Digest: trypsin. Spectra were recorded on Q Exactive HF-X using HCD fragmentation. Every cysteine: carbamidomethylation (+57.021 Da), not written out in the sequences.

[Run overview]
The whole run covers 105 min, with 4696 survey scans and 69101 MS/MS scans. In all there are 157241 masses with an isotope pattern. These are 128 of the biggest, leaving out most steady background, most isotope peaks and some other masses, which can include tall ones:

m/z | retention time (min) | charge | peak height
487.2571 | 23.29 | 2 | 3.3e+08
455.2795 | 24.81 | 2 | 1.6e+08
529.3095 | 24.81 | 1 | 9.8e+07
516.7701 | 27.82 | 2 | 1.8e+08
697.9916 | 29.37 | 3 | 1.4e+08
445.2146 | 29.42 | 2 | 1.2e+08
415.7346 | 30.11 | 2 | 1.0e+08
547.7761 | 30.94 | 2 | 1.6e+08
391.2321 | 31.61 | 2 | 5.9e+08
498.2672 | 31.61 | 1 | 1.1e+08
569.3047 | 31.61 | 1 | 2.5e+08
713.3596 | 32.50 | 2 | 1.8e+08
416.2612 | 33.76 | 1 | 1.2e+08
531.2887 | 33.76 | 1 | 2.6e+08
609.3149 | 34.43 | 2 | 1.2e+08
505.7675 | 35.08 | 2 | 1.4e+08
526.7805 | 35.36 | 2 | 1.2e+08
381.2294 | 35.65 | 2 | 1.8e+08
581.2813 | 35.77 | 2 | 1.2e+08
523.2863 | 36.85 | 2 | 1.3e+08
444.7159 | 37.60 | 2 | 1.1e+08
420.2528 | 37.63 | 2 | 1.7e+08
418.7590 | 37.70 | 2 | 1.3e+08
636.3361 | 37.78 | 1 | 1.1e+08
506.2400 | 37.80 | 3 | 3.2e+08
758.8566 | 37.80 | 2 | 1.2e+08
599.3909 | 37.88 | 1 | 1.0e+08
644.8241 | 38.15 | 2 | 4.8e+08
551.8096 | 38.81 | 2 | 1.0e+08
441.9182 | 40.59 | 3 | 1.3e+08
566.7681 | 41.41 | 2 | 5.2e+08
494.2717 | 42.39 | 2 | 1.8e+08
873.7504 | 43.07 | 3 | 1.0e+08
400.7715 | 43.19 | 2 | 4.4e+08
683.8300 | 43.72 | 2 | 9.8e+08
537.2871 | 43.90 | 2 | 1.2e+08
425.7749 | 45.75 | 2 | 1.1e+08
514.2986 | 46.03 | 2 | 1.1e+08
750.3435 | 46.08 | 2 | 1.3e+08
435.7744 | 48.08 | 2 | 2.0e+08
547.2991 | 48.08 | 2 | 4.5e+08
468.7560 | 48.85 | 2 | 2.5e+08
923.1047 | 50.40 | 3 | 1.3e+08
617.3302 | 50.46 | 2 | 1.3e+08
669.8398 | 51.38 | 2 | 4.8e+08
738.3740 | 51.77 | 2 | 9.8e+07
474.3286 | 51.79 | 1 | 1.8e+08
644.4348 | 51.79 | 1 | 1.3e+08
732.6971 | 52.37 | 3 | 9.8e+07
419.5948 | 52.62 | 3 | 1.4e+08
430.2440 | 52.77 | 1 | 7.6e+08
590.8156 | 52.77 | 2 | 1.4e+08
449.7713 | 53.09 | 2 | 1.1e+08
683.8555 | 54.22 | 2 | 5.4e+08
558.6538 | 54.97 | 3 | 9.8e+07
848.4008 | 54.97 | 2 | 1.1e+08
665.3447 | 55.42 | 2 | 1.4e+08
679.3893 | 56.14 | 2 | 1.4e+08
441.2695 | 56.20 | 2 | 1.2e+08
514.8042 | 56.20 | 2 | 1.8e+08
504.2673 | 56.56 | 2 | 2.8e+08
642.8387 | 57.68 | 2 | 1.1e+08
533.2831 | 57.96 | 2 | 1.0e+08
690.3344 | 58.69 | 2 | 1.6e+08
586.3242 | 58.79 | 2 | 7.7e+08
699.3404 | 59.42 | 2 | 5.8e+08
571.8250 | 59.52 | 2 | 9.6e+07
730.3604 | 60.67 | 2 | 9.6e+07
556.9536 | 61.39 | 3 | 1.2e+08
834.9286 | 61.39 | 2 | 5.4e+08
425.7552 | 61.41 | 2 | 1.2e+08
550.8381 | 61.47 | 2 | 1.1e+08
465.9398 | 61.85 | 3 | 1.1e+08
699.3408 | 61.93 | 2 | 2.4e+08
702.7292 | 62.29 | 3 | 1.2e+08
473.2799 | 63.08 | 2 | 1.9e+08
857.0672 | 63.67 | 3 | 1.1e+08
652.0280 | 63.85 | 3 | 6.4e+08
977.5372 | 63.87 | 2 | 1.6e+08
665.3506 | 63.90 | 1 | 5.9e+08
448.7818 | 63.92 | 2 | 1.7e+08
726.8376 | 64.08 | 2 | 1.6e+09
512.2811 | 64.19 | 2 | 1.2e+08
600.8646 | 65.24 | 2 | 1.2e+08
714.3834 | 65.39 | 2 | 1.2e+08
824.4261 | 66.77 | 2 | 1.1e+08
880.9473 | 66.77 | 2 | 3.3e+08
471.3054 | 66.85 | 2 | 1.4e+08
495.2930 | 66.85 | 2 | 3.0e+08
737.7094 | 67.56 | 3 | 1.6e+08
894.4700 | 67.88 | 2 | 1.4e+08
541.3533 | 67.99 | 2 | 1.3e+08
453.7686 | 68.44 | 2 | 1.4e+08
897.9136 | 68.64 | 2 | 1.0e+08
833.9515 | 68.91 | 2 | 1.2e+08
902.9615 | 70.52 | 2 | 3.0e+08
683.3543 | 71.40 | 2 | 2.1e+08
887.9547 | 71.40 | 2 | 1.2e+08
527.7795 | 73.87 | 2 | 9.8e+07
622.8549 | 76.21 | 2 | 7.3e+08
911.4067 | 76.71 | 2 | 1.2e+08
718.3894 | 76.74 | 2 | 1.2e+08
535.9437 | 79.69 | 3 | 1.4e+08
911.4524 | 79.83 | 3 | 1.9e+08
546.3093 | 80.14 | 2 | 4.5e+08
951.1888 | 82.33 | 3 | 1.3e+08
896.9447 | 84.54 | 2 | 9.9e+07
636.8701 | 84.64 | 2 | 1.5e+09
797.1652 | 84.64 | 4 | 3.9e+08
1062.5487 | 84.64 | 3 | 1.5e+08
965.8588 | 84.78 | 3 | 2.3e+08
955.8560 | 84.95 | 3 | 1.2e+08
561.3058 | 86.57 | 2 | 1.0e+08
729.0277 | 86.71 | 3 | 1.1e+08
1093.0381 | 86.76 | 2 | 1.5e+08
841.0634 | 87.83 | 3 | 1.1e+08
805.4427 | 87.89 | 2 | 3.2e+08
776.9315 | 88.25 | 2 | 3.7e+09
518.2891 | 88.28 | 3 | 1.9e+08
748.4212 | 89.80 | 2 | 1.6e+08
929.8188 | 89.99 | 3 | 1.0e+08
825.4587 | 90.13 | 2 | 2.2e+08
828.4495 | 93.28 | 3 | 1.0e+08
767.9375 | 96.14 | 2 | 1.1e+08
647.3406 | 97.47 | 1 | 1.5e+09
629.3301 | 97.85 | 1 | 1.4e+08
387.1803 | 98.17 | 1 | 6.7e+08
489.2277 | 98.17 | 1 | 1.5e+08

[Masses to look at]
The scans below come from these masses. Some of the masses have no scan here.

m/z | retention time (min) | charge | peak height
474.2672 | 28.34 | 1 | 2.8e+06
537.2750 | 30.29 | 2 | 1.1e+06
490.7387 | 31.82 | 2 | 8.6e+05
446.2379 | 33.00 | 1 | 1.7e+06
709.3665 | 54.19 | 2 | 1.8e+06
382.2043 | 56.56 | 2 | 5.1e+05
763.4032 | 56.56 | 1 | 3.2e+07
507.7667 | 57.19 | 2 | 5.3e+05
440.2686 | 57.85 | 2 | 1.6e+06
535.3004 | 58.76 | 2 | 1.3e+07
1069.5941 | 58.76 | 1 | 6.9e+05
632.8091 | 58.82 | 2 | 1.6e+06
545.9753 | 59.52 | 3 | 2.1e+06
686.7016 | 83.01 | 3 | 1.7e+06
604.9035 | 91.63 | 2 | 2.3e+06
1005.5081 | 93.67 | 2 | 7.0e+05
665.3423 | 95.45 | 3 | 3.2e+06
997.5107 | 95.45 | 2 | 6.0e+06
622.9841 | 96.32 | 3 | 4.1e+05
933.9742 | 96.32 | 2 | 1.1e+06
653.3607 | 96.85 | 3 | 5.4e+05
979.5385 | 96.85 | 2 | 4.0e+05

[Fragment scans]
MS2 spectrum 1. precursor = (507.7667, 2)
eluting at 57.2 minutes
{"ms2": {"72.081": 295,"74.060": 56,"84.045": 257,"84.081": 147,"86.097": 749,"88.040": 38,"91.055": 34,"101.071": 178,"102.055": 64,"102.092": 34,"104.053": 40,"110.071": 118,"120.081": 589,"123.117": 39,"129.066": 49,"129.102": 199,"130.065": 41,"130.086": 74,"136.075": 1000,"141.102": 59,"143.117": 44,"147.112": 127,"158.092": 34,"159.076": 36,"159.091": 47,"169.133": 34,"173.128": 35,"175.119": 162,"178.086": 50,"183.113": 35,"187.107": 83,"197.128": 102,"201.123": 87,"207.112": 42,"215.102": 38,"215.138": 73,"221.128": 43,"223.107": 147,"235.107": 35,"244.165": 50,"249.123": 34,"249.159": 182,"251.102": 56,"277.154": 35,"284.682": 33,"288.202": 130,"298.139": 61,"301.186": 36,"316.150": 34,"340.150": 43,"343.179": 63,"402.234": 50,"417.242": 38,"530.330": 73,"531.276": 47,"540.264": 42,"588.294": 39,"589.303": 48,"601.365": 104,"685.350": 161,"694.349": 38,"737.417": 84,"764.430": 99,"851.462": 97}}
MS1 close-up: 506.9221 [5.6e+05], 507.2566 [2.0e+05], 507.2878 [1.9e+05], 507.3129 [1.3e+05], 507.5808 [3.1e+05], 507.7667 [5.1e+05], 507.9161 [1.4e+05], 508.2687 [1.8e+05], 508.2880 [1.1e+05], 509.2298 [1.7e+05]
Interpreted peaks:
ion	m/z
Imm-E-H2O	84.045
Imm-L/I	86.097
Imm-E	102.055
Imm-Y	136.075
y1-NH3+	158.092
y1+	175.119
a2+	223.107
b2+	251.102
y2+	288.202
y5++	301.186
y3+	417.242
y4+	530.330
y5+	601.365
y6+	764.430
y7+	851.462
Possible identities:
#1 YSYALELR: very strong

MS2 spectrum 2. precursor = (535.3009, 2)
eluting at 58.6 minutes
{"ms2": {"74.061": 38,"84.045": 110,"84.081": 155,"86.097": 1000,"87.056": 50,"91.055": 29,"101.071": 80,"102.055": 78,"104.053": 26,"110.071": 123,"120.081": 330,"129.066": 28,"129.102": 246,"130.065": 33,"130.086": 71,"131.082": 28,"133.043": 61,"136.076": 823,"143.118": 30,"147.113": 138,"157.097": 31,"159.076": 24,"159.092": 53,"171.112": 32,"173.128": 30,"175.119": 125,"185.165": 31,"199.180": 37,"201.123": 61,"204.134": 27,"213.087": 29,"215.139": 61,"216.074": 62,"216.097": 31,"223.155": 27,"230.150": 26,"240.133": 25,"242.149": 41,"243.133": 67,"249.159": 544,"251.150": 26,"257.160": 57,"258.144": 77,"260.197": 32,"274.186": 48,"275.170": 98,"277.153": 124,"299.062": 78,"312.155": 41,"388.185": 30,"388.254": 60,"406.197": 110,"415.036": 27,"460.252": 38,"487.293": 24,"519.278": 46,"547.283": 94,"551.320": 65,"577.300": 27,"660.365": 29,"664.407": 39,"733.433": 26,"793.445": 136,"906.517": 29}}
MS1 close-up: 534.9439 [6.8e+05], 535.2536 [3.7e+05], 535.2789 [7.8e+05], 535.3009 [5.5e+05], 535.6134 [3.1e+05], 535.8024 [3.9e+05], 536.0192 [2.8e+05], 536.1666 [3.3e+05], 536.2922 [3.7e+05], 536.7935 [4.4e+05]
Interpreted peaks:
ion	m/z
Imm-E-H2O	84.045
Imm-K-NH3	84.081
Imm-L/I	86.097
Imm-Q	101.071
Imm-E	102.055
y1-H2O+	129.102
y1-NH3+	130.086
Imm-Y	136.076
y1+	147.113
internal IE-CO	215.139
internal IQ	242.149
internal IE	243.133
a2+	249.159
y2-H2O+	257.160
y2-NH3+	258.144
y2+	275.170
b2+	277.153
b3-H2O+	388.185
y3+	388.254
b3+	406.197
b4+	519.278
y4+	551.320
y5+	664.407
y6+	793.445
y7+	906.517
Possible identities:
#1 YIEIYIQK: very strong

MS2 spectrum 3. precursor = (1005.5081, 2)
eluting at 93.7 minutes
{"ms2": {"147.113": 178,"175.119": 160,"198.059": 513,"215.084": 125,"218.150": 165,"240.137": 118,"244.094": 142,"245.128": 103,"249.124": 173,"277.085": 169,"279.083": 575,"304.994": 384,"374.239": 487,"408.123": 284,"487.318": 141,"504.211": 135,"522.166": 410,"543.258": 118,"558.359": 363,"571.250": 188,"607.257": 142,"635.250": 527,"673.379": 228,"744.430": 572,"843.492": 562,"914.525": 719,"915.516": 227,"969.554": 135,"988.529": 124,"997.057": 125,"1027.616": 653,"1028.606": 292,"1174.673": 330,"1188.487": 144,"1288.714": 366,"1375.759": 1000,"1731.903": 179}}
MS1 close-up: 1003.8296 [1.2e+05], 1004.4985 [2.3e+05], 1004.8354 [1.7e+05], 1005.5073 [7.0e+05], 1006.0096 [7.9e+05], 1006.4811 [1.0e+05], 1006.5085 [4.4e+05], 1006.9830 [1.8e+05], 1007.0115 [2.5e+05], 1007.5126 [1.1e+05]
Interpreted peaks:
ion	m/z
y1+	147.113
b2-CH4SO+	215.084
y2+	218.150
b2+	279.083
y4+	374.239
b3+	408.123
y5+	487.318
internal M[+15.9949]ENI	504.211
b4+	522.166
b5-CH4SO+	571.250
a5+	607.257
b5+	635.250
y14+	1375.759
y17+	1731.903
Possible identities:
#1 MM[+15.9949]ENIGNFLAVAESLGVAK: weak
#2 M[+15.9949]MENIGNFLAVAESLGVAK: weak
The site of the modification is ambiguous.

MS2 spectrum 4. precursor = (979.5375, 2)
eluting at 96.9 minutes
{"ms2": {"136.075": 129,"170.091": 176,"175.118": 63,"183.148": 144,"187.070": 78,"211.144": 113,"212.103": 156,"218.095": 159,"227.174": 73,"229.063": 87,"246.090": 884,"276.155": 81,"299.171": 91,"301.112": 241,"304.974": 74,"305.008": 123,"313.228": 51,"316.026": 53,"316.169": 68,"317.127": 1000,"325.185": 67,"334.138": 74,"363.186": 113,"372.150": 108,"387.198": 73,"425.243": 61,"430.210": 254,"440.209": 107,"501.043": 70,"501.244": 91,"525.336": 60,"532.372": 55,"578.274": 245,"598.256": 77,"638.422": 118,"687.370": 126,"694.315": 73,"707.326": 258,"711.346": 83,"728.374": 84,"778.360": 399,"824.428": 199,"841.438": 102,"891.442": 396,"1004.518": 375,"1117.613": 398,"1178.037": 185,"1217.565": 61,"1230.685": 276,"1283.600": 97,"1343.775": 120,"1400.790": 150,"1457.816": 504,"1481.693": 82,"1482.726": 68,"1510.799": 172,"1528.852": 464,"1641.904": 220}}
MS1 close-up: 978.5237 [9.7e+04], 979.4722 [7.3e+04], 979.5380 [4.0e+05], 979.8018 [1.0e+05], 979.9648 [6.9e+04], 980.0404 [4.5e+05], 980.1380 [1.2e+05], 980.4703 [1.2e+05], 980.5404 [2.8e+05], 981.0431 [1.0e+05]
Interpreted peaks:
ion	m/z
a2+	218.095
internal LL	227.174
b2-NH3+	229.063
b2+	246.090
y2+	276.155
internal LAGG	299.171
internal MAL	316.169
b3+	317.127
y3+	363.186
b4+	430.210
b5+	501.244
y5+	578.274
b7-NH3+	598.256
y6+	707.326
b8-NH3+	711.346
b8+	728.374
y7+	778.360
b9-NH3+	824.428
y8+	891.442
y9+	1004.518
y10+	1117.613
y11+	1230.685
y12+	1343.775
y13+	1400.790
y14+	1457.816
y15+	1528.852
Possible identities:
#1 NMALAGGLLLLLAESQSEK: very strong

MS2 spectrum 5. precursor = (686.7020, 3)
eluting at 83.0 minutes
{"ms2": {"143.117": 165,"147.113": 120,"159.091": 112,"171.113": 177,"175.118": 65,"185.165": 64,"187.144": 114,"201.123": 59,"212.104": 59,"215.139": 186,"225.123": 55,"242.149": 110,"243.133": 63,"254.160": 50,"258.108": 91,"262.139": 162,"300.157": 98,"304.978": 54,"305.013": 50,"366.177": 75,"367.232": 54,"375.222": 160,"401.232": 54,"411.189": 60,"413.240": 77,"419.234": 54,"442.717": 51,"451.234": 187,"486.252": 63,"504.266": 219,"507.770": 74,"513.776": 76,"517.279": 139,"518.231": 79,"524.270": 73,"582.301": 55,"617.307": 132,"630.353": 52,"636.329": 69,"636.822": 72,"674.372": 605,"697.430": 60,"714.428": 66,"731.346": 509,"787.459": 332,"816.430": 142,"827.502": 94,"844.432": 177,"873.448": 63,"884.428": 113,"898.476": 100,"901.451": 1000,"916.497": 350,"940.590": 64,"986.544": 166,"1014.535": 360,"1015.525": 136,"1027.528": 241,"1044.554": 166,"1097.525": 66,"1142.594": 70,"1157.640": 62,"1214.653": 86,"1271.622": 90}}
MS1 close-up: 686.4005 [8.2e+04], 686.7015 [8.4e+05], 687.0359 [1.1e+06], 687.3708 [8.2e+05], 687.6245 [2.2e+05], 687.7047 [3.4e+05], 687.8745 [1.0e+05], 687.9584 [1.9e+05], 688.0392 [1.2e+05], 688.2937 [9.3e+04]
Interpreted peaks:
ion	m/z
internal LG-CO	143.117
y1+	147.113
internal LG	171.113
internal EL-CO	215.139
internal EL-H2O	225.123
internal LQ	242.149
internal EL	243.133
b2+	254.160
internal QE	258.108
y2+	262.139
internal ELG	300.157
b6++	366.177
y3+	375.222
b3+	401.232
internal ELGI	413.240
b8-NH3++	442.717
b8++	451.234
y4-H2O+	486.252
y4+	504.266
b9++	507.770
y9-H2O++	513.776
b5+	617.307
b11++	636.329
y6+	674.372
b6+	731.346
y7+	787.459
a7+	816.430
b7+	844.432
b8-NH3+	884.428
b8+	901.451
y8+	916.497
a9+	986.544
b9+	1014.535
y9-NH3+	1027.528
y9+	1044.554
b10+	1142.594
y10+	1157.640
y11+	1214.653
b11+	1271.622
Possible identities:
#1 RPFTDNLGLQELGIELDK: very strong

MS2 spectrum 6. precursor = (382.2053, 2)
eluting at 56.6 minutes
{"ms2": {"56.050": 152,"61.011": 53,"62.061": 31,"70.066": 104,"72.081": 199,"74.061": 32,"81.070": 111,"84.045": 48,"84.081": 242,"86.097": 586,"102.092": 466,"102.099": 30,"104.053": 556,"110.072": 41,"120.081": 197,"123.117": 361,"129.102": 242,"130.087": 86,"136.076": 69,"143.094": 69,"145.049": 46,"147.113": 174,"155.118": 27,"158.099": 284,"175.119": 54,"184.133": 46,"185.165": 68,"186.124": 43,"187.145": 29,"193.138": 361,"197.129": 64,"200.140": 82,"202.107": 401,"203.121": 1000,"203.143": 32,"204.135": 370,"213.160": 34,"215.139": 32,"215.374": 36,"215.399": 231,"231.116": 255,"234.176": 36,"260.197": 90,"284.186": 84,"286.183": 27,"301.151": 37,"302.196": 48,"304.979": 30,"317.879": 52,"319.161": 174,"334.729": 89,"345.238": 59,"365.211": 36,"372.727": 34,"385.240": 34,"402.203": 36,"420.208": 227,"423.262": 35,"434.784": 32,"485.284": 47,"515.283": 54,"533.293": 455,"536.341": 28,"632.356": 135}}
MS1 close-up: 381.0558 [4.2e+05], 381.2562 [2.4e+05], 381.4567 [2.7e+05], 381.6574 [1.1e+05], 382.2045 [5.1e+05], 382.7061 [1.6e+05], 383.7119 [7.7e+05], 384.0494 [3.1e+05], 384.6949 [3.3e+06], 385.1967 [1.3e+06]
Interpreted peaks:
ion	m/z
Imm-V	72.081
Imm-T	74.061
Imm-K-NH3	84.081
Imm-L/I	86.097
Imm-M	104.053
y1-H2O+	129.102
y1-NH3+	130.087
y1+	147.113
internal VI-CO	185.165
y2-H2O+	186.124
internal IT-CO	187.145
internal IT-H2O	197.129
a2+	203.121
y2+	204.135
internal VI	213.160
internal IT	215.139
b2+	231.116
y3-H2O+	301.151
y3+	319.161
y4+	420.208
y5-H2O+	515.283
y5+	533.293
y6+	632.356
Possible identities:
#1 MVITDGK: very strong

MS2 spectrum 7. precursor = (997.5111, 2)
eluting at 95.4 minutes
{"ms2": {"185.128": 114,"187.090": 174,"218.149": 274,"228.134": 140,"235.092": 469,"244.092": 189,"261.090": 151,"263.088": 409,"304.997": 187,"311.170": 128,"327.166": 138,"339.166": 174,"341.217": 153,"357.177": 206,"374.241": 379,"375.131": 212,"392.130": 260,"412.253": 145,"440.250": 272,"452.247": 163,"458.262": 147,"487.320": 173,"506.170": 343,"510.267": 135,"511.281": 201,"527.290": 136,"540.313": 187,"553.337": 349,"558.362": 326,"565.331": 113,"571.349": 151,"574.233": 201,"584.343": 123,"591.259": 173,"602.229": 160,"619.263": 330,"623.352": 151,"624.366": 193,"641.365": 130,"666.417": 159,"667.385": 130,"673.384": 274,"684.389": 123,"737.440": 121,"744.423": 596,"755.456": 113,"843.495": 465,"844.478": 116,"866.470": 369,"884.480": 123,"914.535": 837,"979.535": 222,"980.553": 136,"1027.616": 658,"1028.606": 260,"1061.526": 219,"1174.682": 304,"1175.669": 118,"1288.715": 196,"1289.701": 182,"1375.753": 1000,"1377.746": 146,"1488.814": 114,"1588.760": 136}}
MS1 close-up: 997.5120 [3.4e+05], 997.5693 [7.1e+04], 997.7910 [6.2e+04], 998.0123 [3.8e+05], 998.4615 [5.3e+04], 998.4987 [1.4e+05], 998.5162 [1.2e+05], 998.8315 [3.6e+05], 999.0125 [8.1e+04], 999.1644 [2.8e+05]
Interpreted peaks:
ion	m/z
y2+	218.149
internal GVA	228.134
a2+	235.092
b2+	263.088
internal ENI-H2O	339.166
internal LGVA	341.217
internal ENI	357.177
y4+	374.241
internal MEN	375.131
b3+	392.130
y5+	487.320
b4+	506.170
a5+	591.259
b5-NH3+	602.229
b5+	619.263
y17++	866.470
y14+	1375.753
y15+	1488.814
Possible identities:
#1 MMENIGNFLAVAESLGVAK: strong

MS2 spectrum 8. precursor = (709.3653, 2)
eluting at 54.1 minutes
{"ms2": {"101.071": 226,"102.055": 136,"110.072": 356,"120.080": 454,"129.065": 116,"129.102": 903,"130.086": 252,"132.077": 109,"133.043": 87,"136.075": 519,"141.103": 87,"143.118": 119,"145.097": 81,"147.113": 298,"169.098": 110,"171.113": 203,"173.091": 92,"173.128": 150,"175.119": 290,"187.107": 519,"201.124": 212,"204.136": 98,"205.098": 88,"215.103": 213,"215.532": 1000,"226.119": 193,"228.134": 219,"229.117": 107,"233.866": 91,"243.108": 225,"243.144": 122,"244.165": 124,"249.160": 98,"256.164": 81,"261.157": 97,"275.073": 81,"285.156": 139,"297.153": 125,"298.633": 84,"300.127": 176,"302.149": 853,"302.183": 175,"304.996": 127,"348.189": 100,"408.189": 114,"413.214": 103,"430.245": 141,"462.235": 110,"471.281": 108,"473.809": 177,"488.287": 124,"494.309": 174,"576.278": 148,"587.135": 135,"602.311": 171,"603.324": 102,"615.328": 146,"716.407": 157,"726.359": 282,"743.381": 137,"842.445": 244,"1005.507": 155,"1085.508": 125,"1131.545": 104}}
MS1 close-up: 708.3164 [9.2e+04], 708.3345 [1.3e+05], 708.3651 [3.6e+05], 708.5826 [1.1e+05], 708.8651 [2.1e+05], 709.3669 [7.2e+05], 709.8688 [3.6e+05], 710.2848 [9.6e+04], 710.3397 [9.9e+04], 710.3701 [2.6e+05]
Interpreted peaks:
ion	m/z
Imm-Q	101.071
Imm-Y	136.075
a2+	143.118
b2+	171.113
y1+	205.098
b3+	285.156
y2+	302.149
b4+	413.214
y3+	430.245
internal YVQA	462.235
b5+	576.278
y5+	615.328
y6-NH3+	726.359
y6+	743.381
y7+	842.445
y8+	1005.507
Possible identities:
#1 LGNQYVQANKPW: very strong

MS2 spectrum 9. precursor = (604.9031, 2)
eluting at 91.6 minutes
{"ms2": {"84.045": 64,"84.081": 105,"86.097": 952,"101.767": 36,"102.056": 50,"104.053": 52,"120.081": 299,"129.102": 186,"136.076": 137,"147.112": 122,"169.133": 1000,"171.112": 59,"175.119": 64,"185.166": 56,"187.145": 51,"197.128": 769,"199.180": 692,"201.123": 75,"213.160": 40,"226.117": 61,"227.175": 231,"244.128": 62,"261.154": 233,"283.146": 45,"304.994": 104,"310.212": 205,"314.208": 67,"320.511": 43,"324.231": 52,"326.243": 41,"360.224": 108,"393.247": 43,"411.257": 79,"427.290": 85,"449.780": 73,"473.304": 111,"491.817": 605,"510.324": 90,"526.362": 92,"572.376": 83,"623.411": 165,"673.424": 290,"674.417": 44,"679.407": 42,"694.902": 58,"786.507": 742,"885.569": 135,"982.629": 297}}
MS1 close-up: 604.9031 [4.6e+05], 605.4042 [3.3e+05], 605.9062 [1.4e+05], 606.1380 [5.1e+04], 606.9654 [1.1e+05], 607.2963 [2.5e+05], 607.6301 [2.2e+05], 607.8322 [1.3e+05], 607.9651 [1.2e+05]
Interpreted peaks:
ion	m/z
Imm-K-NH3	84.081
Imm-L/I	86.097
y1-H2O+	129.102
y1+	147.112
internal PV-CO	169.133
internal VL-CO	185.166
internal PV	197.128
a2+	199.180
internal TV	201.123
internal VL	213.160
b2+	227.175
y2-NH3+	244.128
y2+	261.154
internal IPV	310.212
internal VLT	314.208
b3+	324.231
y3+	360.224
internal PVLT	411.257
internal LTVL	427.290
y4+	473.304
y9++	491.817
internal PVLTV	510.324
y5+	572.376
internal PVLTVL	623.411
y6+	673.424
y7+	786.507
y8+	885.569
y9+	982.629
Possible identities:
#1 LIPVLTVLVNK: very strong

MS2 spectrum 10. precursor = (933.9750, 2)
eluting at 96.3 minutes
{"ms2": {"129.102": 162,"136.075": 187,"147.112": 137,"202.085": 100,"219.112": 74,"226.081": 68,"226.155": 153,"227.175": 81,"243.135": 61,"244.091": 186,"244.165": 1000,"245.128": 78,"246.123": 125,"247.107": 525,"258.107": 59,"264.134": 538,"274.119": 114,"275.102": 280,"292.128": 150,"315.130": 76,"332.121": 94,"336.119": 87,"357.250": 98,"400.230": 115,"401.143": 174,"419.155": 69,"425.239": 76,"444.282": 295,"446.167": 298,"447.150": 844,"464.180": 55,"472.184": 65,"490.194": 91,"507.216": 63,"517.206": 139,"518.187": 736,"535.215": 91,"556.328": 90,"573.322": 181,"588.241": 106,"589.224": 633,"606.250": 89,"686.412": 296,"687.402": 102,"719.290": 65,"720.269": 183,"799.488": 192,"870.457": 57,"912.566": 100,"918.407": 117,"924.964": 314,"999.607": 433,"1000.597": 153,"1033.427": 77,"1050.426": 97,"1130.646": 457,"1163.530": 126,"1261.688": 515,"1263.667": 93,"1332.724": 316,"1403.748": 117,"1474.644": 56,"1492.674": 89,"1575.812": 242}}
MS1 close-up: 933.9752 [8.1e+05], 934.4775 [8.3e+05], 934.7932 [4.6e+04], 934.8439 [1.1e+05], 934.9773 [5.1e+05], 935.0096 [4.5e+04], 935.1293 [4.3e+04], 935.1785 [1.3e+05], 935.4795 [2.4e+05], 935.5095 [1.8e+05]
Interpreted peaks:
ion	m/z
y1-H2O+	129.102
Imm-Y	136.075
y1+	147.112
y2-H2O+	226.155
internal LI	227.175
internal LE	243.135
internal GDA	244.091
y2+	244.165
internal DAA	258.107
a2+	264.134
b2-H2O+	274.119
b2-NH3+	275.102
b2+	292.128
internal GDAA	315.130
b3-NH3+	332.121
internal YGD	336.119
y3+	357.250
y4+	444.282
b4-H2O+	446.167
b4-NH3+	447.150
b4+	464.180
a5+	507.216
b5-H2O+	517.206
b5-NH3+	518.187
b5+	535.215
y5+	573.322
b6-H2O+	588.241
b6-NH3+	589.224
b6+	606.250
y6+	686.412
b7-H2O+	719.290
b7-NH3+	720.269
y7+	799.488
y8+	912.566
parent-H2O++	924.964
y9+	999.607
b10-H2O+	1050.426
y10+	1130.646
b11-H2O+	1163.530
y11+	1261.688
y12+	1332.724
y13+	1403.748
b14-H2O+	1492.674
y15+	1575.812
Possible identities:
#1 QYGDAAMMSLILESLPK: very strong

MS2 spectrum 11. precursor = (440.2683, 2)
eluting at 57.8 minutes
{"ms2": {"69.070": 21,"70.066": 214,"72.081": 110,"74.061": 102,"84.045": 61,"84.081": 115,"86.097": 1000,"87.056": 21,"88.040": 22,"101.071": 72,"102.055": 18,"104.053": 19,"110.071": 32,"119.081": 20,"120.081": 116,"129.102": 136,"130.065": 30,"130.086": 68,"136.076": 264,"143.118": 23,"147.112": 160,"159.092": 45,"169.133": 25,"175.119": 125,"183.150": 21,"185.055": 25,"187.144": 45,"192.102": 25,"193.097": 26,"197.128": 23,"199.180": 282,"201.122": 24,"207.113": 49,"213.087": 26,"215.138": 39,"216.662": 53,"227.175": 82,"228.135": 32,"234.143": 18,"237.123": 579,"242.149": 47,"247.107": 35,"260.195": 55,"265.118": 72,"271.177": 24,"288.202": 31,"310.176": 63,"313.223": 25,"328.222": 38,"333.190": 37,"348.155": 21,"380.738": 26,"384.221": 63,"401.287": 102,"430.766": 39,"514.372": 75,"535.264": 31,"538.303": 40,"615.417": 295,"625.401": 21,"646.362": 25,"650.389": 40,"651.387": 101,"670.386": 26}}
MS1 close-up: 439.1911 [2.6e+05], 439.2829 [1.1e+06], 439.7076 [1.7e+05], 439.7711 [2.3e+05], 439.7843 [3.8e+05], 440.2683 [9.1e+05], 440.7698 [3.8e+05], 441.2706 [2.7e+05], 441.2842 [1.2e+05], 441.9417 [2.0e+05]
Interpreted peaks:
ion	m/z
a1+	74.061
Imm-L/I	86.097
Imm-Y	136.076
y1+	175.119
internal TL-CO	187.144
internal TL-H2O	197.128
internal LI-CO	199.180
internal TL	215.138
internal LI	227.175
a2+	237.123
b2-H2O+	247.107
b2+	265.118
y2-NH3+	271.177
y2+	288.202
internal TLI	328.222
b3-H2O+	348.155
y6-H2O++	380.738
y3+	401.287
y4+	514.372
y5+	615.417
Possible identities:
#1 TYTLIIR: very strong

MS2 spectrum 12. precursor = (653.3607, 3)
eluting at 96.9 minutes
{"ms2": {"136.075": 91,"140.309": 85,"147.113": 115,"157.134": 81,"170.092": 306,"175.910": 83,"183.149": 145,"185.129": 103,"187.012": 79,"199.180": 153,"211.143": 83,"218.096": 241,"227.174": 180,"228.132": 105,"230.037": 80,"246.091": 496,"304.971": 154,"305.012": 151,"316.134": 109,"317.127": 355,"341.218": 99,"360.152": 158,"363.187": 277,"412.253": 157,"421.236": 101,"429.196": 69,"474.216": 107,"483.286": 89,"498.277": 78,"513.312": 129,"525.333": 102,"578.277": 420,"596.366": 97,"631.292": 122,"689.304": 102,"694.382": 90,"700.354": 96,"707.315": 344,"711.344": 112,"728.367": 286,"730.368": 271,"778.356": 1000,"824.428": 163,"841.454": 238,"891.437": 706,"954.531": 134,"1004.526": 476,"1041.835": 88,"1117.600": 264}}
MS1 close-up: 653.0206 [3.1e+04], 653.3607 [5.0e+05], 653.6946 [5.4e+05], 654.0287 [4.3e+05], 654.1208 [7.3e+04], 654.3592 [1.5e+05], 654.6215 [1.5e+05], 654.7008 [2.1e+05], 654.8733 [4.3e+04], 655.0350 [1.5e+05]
Same neutral mass as scan 4, in a different charge state and at about the same time. The peaks in common include scan 4's b8+, y3+, y5+, y6+, y7+, y8+, y9+ and y10+.
Interpreted peaks:
ion	m/z
y1+	147.113
internal AL-CO	157.134
internal AL	185.129
internal LL-CO	199.180
a2+	218.096
internal LL	227.174
internal GGL	228.132
b2+	246.091
b3+	317.127
internal GGLL	341.218
y3+	363.187
y4-NH3+	474.216
y5+	578.277
y6-H2O+	689.304
y6+	707.315
b8-NH3+	711.344
b8+	728.367
y7+	778.356
b9-NH3+	824.428
b9+	841.454
y8+	891.437
b10+	954.531
y9+	1004.526
y10+	1117.600
Possible identities:
#1 NMALAGGLLLLLAESQSEK: very strong

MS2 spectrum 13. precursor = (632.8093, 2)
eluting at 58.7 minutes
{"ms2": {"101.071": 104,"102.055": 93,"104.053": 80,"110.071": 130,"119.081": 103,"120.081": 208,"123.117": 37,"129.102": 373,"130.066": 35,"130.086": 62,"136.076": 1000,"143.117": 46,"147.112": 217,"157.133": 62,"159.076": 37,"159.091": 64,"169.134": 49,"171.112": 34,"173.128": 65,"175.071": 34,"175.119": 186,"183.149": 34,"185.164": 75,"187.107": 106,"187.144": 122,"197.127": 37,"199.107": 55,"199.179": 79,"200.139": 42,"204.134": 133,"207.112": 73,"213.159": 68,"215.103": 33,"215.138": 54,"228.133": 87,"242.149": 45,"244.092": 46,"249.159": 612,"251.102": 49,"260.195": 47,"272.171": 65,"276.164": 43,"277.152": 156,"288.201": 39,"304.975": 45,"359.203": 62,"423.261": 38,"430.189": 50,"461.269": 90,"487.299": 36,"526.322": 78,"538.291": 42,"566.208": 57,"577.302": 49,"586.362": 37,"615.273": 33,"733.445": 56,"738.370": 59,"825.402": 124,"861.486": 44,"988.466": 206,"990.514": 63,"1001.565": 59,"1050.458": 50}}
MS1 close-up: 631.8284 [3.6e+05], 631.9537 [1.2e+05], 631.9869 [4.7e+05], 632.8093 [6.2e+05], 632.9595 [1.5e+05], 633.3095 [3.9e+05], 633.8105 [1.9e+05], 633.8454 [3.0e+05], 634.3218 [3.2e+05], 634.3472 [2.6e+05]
Interpreted peaks:
ion	m/z
Imm-E	102.055
y1-H2O+	129.102
y1-NH3+	130.086
Imm-Y	136.076
y1+	147.112
internal SA	159.076
a2+	249.159
internal YS	251.102
y2+	260.195
b2+	277.152
y3+	423.261
y4+	538.291
y6+	738.370
y7+	825.402
y8+	988.466
Possible identities:
#1 YLYSAEDYIK: very strong

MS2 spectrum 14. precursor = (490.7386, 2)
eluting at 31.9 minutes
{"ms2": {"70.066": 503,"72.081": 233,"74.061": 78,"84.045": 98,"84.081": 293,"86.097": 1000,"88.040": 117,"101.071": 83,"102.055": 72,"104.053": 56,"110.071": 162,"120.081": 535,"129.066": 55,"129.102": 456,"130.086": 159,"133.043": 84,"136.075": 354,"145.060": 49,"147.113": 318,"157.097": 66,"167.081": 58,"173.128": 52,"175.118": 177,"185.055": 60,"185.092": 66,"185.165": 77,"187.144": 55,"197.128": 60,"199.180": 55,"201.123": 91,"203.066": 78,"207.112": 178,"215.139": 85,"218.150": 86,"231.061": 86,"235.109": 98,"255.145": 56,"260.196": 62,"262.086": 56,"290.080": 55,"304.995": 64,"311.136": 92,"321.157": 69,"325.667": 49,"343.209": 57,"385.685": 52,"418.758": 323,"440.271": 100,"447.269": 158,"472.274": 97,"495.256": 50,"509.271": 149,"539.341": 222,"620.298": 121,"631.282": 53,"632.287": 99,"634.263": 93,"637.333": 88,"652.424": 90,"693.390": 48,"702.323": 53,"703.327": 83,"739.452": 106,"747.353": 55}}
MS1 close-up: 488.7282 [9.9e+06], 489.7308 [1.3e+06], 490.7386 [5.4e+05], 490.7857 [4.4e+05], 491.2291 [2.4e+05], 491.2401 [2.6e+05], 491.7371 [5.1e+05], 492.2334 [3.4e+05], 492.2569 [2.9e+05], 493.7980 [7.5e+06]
Interpreted peaks:
ion	m/z
Imm-Q-NH3	84.045
Imm-K-NH3	84.081
Imm-L/I	86.097
a1+	88.040
Imm-Q	101.071
y1-H2O+	129.102
y1-NH3+	130.086
Imm-Y	136.075
y1+	147.113
y2-NH3+	201.123
a2+	203.066
y2+	218.150
b2+	231.061
y5+	509.271
y6-NH3+	620.298
y6+	637.333
Possible identities:
#1 DDIQGYAAK: very strong

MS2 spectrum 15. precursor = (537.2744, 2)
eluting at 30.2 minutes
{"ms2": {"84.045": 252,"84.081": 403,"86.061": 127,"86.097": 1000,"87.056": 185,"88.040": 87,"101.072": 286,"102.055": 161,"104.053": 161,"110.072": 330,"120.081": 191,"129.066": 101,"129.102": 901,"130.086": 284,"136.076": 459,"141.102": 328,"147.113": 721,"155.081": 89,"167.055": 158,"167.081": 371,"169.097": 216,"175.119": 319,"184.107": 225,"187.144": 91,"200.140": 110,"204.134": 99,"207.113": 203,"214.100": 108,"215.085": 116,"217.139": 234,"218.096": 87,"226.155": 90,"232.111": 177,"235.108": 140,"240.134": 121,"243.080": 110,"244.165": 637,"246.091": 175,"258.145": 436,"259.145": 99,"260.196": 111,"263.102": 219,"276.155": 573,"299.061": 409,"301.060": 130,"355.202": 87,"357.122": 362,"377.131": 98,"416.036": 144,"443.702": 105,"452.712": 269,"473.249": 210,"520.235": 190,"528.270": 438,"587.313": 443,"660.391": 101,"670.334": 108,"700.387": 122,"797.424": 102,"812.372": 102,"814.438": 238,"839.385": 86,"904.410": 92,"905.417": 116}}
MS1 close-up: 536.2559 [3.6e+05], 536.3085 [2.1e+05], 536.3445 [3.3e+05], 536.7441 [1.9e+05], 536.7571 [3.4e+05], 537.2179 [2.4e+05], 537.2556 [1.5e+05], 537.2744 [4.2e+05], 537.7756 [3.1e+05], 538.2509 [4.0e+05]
Interpreted peaks:
ion	m/z
Imm-Q-NH3	84.045
Imm-K-NH3	84.081
Imm-L/I	86.097
Imm-N	87.056
a1+	101.072
Imm-M	104.053
y1-H2O+	129.102
y1-NH3+	130.086
y1+	147.113
y2-H2O+	226.155
a2+	232.111
b2-NH3+	243.080
y2+	244.165
b3-NH3+	357.122
parent-H2O++	528.270
y5+	587.313
b7-H2O+	812.372
y7+	814.438
Possible identities:
#1 QMNLSQQPK: very strong

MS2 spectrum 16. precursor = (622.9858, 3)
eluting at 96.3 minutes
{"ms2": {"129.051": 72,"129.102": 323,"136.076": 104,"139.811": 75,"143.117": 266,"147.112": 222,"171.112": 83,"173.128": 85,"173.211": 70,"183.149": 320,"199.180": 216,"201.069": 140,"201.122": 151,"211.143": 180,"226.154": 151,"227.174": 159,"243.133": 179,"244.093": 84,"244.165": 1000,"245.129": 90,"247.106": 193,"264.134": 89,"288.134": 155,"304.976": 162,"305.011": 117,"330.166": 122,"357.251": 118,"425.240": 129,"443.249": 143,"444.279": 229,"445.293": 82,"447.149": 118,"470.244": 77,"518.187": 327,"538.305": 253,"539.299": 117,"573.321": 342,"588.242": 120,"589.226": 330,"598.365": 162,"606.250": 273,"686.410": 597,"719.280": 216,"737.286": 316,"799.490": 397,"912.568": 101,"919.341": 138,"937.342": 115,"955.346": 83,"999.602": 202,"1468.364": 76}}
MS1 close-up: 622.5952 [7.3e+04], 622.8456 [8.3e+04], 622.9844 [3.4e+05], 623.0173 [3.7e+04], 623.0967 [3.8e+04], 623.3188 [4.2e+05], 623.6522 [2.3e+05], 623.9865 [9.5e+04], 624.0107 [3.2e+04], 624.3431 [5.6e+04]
Same neutral mass as scan 10, at another charge and at about the same time. Recurring here: scan 10's y2+, y3+, y4+, y5+, y6+, y7+, y8+ and y9+.
Interpreted peaks:
ion	m/z
y1-H2O+	129.102
Imm-Y	136.076
y1+	147.112
internal SL-CO	173.128
internal LP-CO	183.149
internal LI-CO	199.180
internal SL	201.122
internal LP	211.143
y2-H2O+	226.154
internal LI	227.174
internal LE	243.133
internal GDA	244.093
y2+	244.165
a2+	264.134
internal LES	330.166
y3+	357.251
internal ILES	443.249
y4+	444.279
b4-NH3+	447.149
b5-NH3+	518.187
y5+	573.321
b6-H2O+	588.242
b6-NH3+	589.226
b6+	606.250
y6+	686.410
b7-H2O+	719.280
b7+	737.286
y7+	799.490
y8+	912.568
b9-H2O+	937.342
b9+	955.346
y9+	999.602
Possible identities:
#1 QYGDAAMMSLILESLPK: very strong

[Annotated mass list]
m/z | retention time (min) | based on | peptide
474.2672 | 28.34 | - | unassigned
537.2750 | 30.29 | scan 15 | QMNLSQQPK
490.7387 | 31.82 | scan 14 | DDIQGYAAK
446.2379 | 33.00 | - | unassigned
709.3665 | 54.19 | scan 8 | LGNQYVQANKPW
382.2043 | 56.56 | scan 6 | MVITDGK
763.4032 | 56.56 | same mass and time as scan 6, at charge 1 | MVITDGK
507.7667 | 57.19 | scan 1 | YSYALELR
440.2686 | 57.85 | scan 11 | TYTLIIR
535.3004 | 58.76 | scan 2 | YIEIYIQK
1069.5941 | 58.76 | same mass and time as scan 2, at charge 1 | YIEIYIQK
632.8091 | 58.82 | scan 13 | YLYSAEDYIK
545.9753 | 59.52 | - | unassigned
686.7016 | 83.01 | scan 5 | RPFTDNLGLQELGIELDK
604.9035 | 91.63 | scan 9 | LIPVLTVLVNK
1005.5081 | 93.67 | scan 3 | MM[+15.9949]ENIGNFLAVAESLGVAK (site uncertain)
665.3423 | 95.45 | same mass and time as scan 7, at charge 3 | MMENIGNFLAVAESLGVAK
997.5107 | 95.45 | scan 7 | MMENIGNFLAVAESLGVAK
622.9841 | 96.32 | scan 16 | QYGDAAMMSLILESLPK
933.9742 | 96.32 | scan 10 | QYGDAAMMSLILESLPK
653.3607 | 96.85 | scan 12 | NMALAGGLLLLLAESQSEK
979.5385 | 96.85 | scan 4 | NMALAGGLLLLLAESQSEK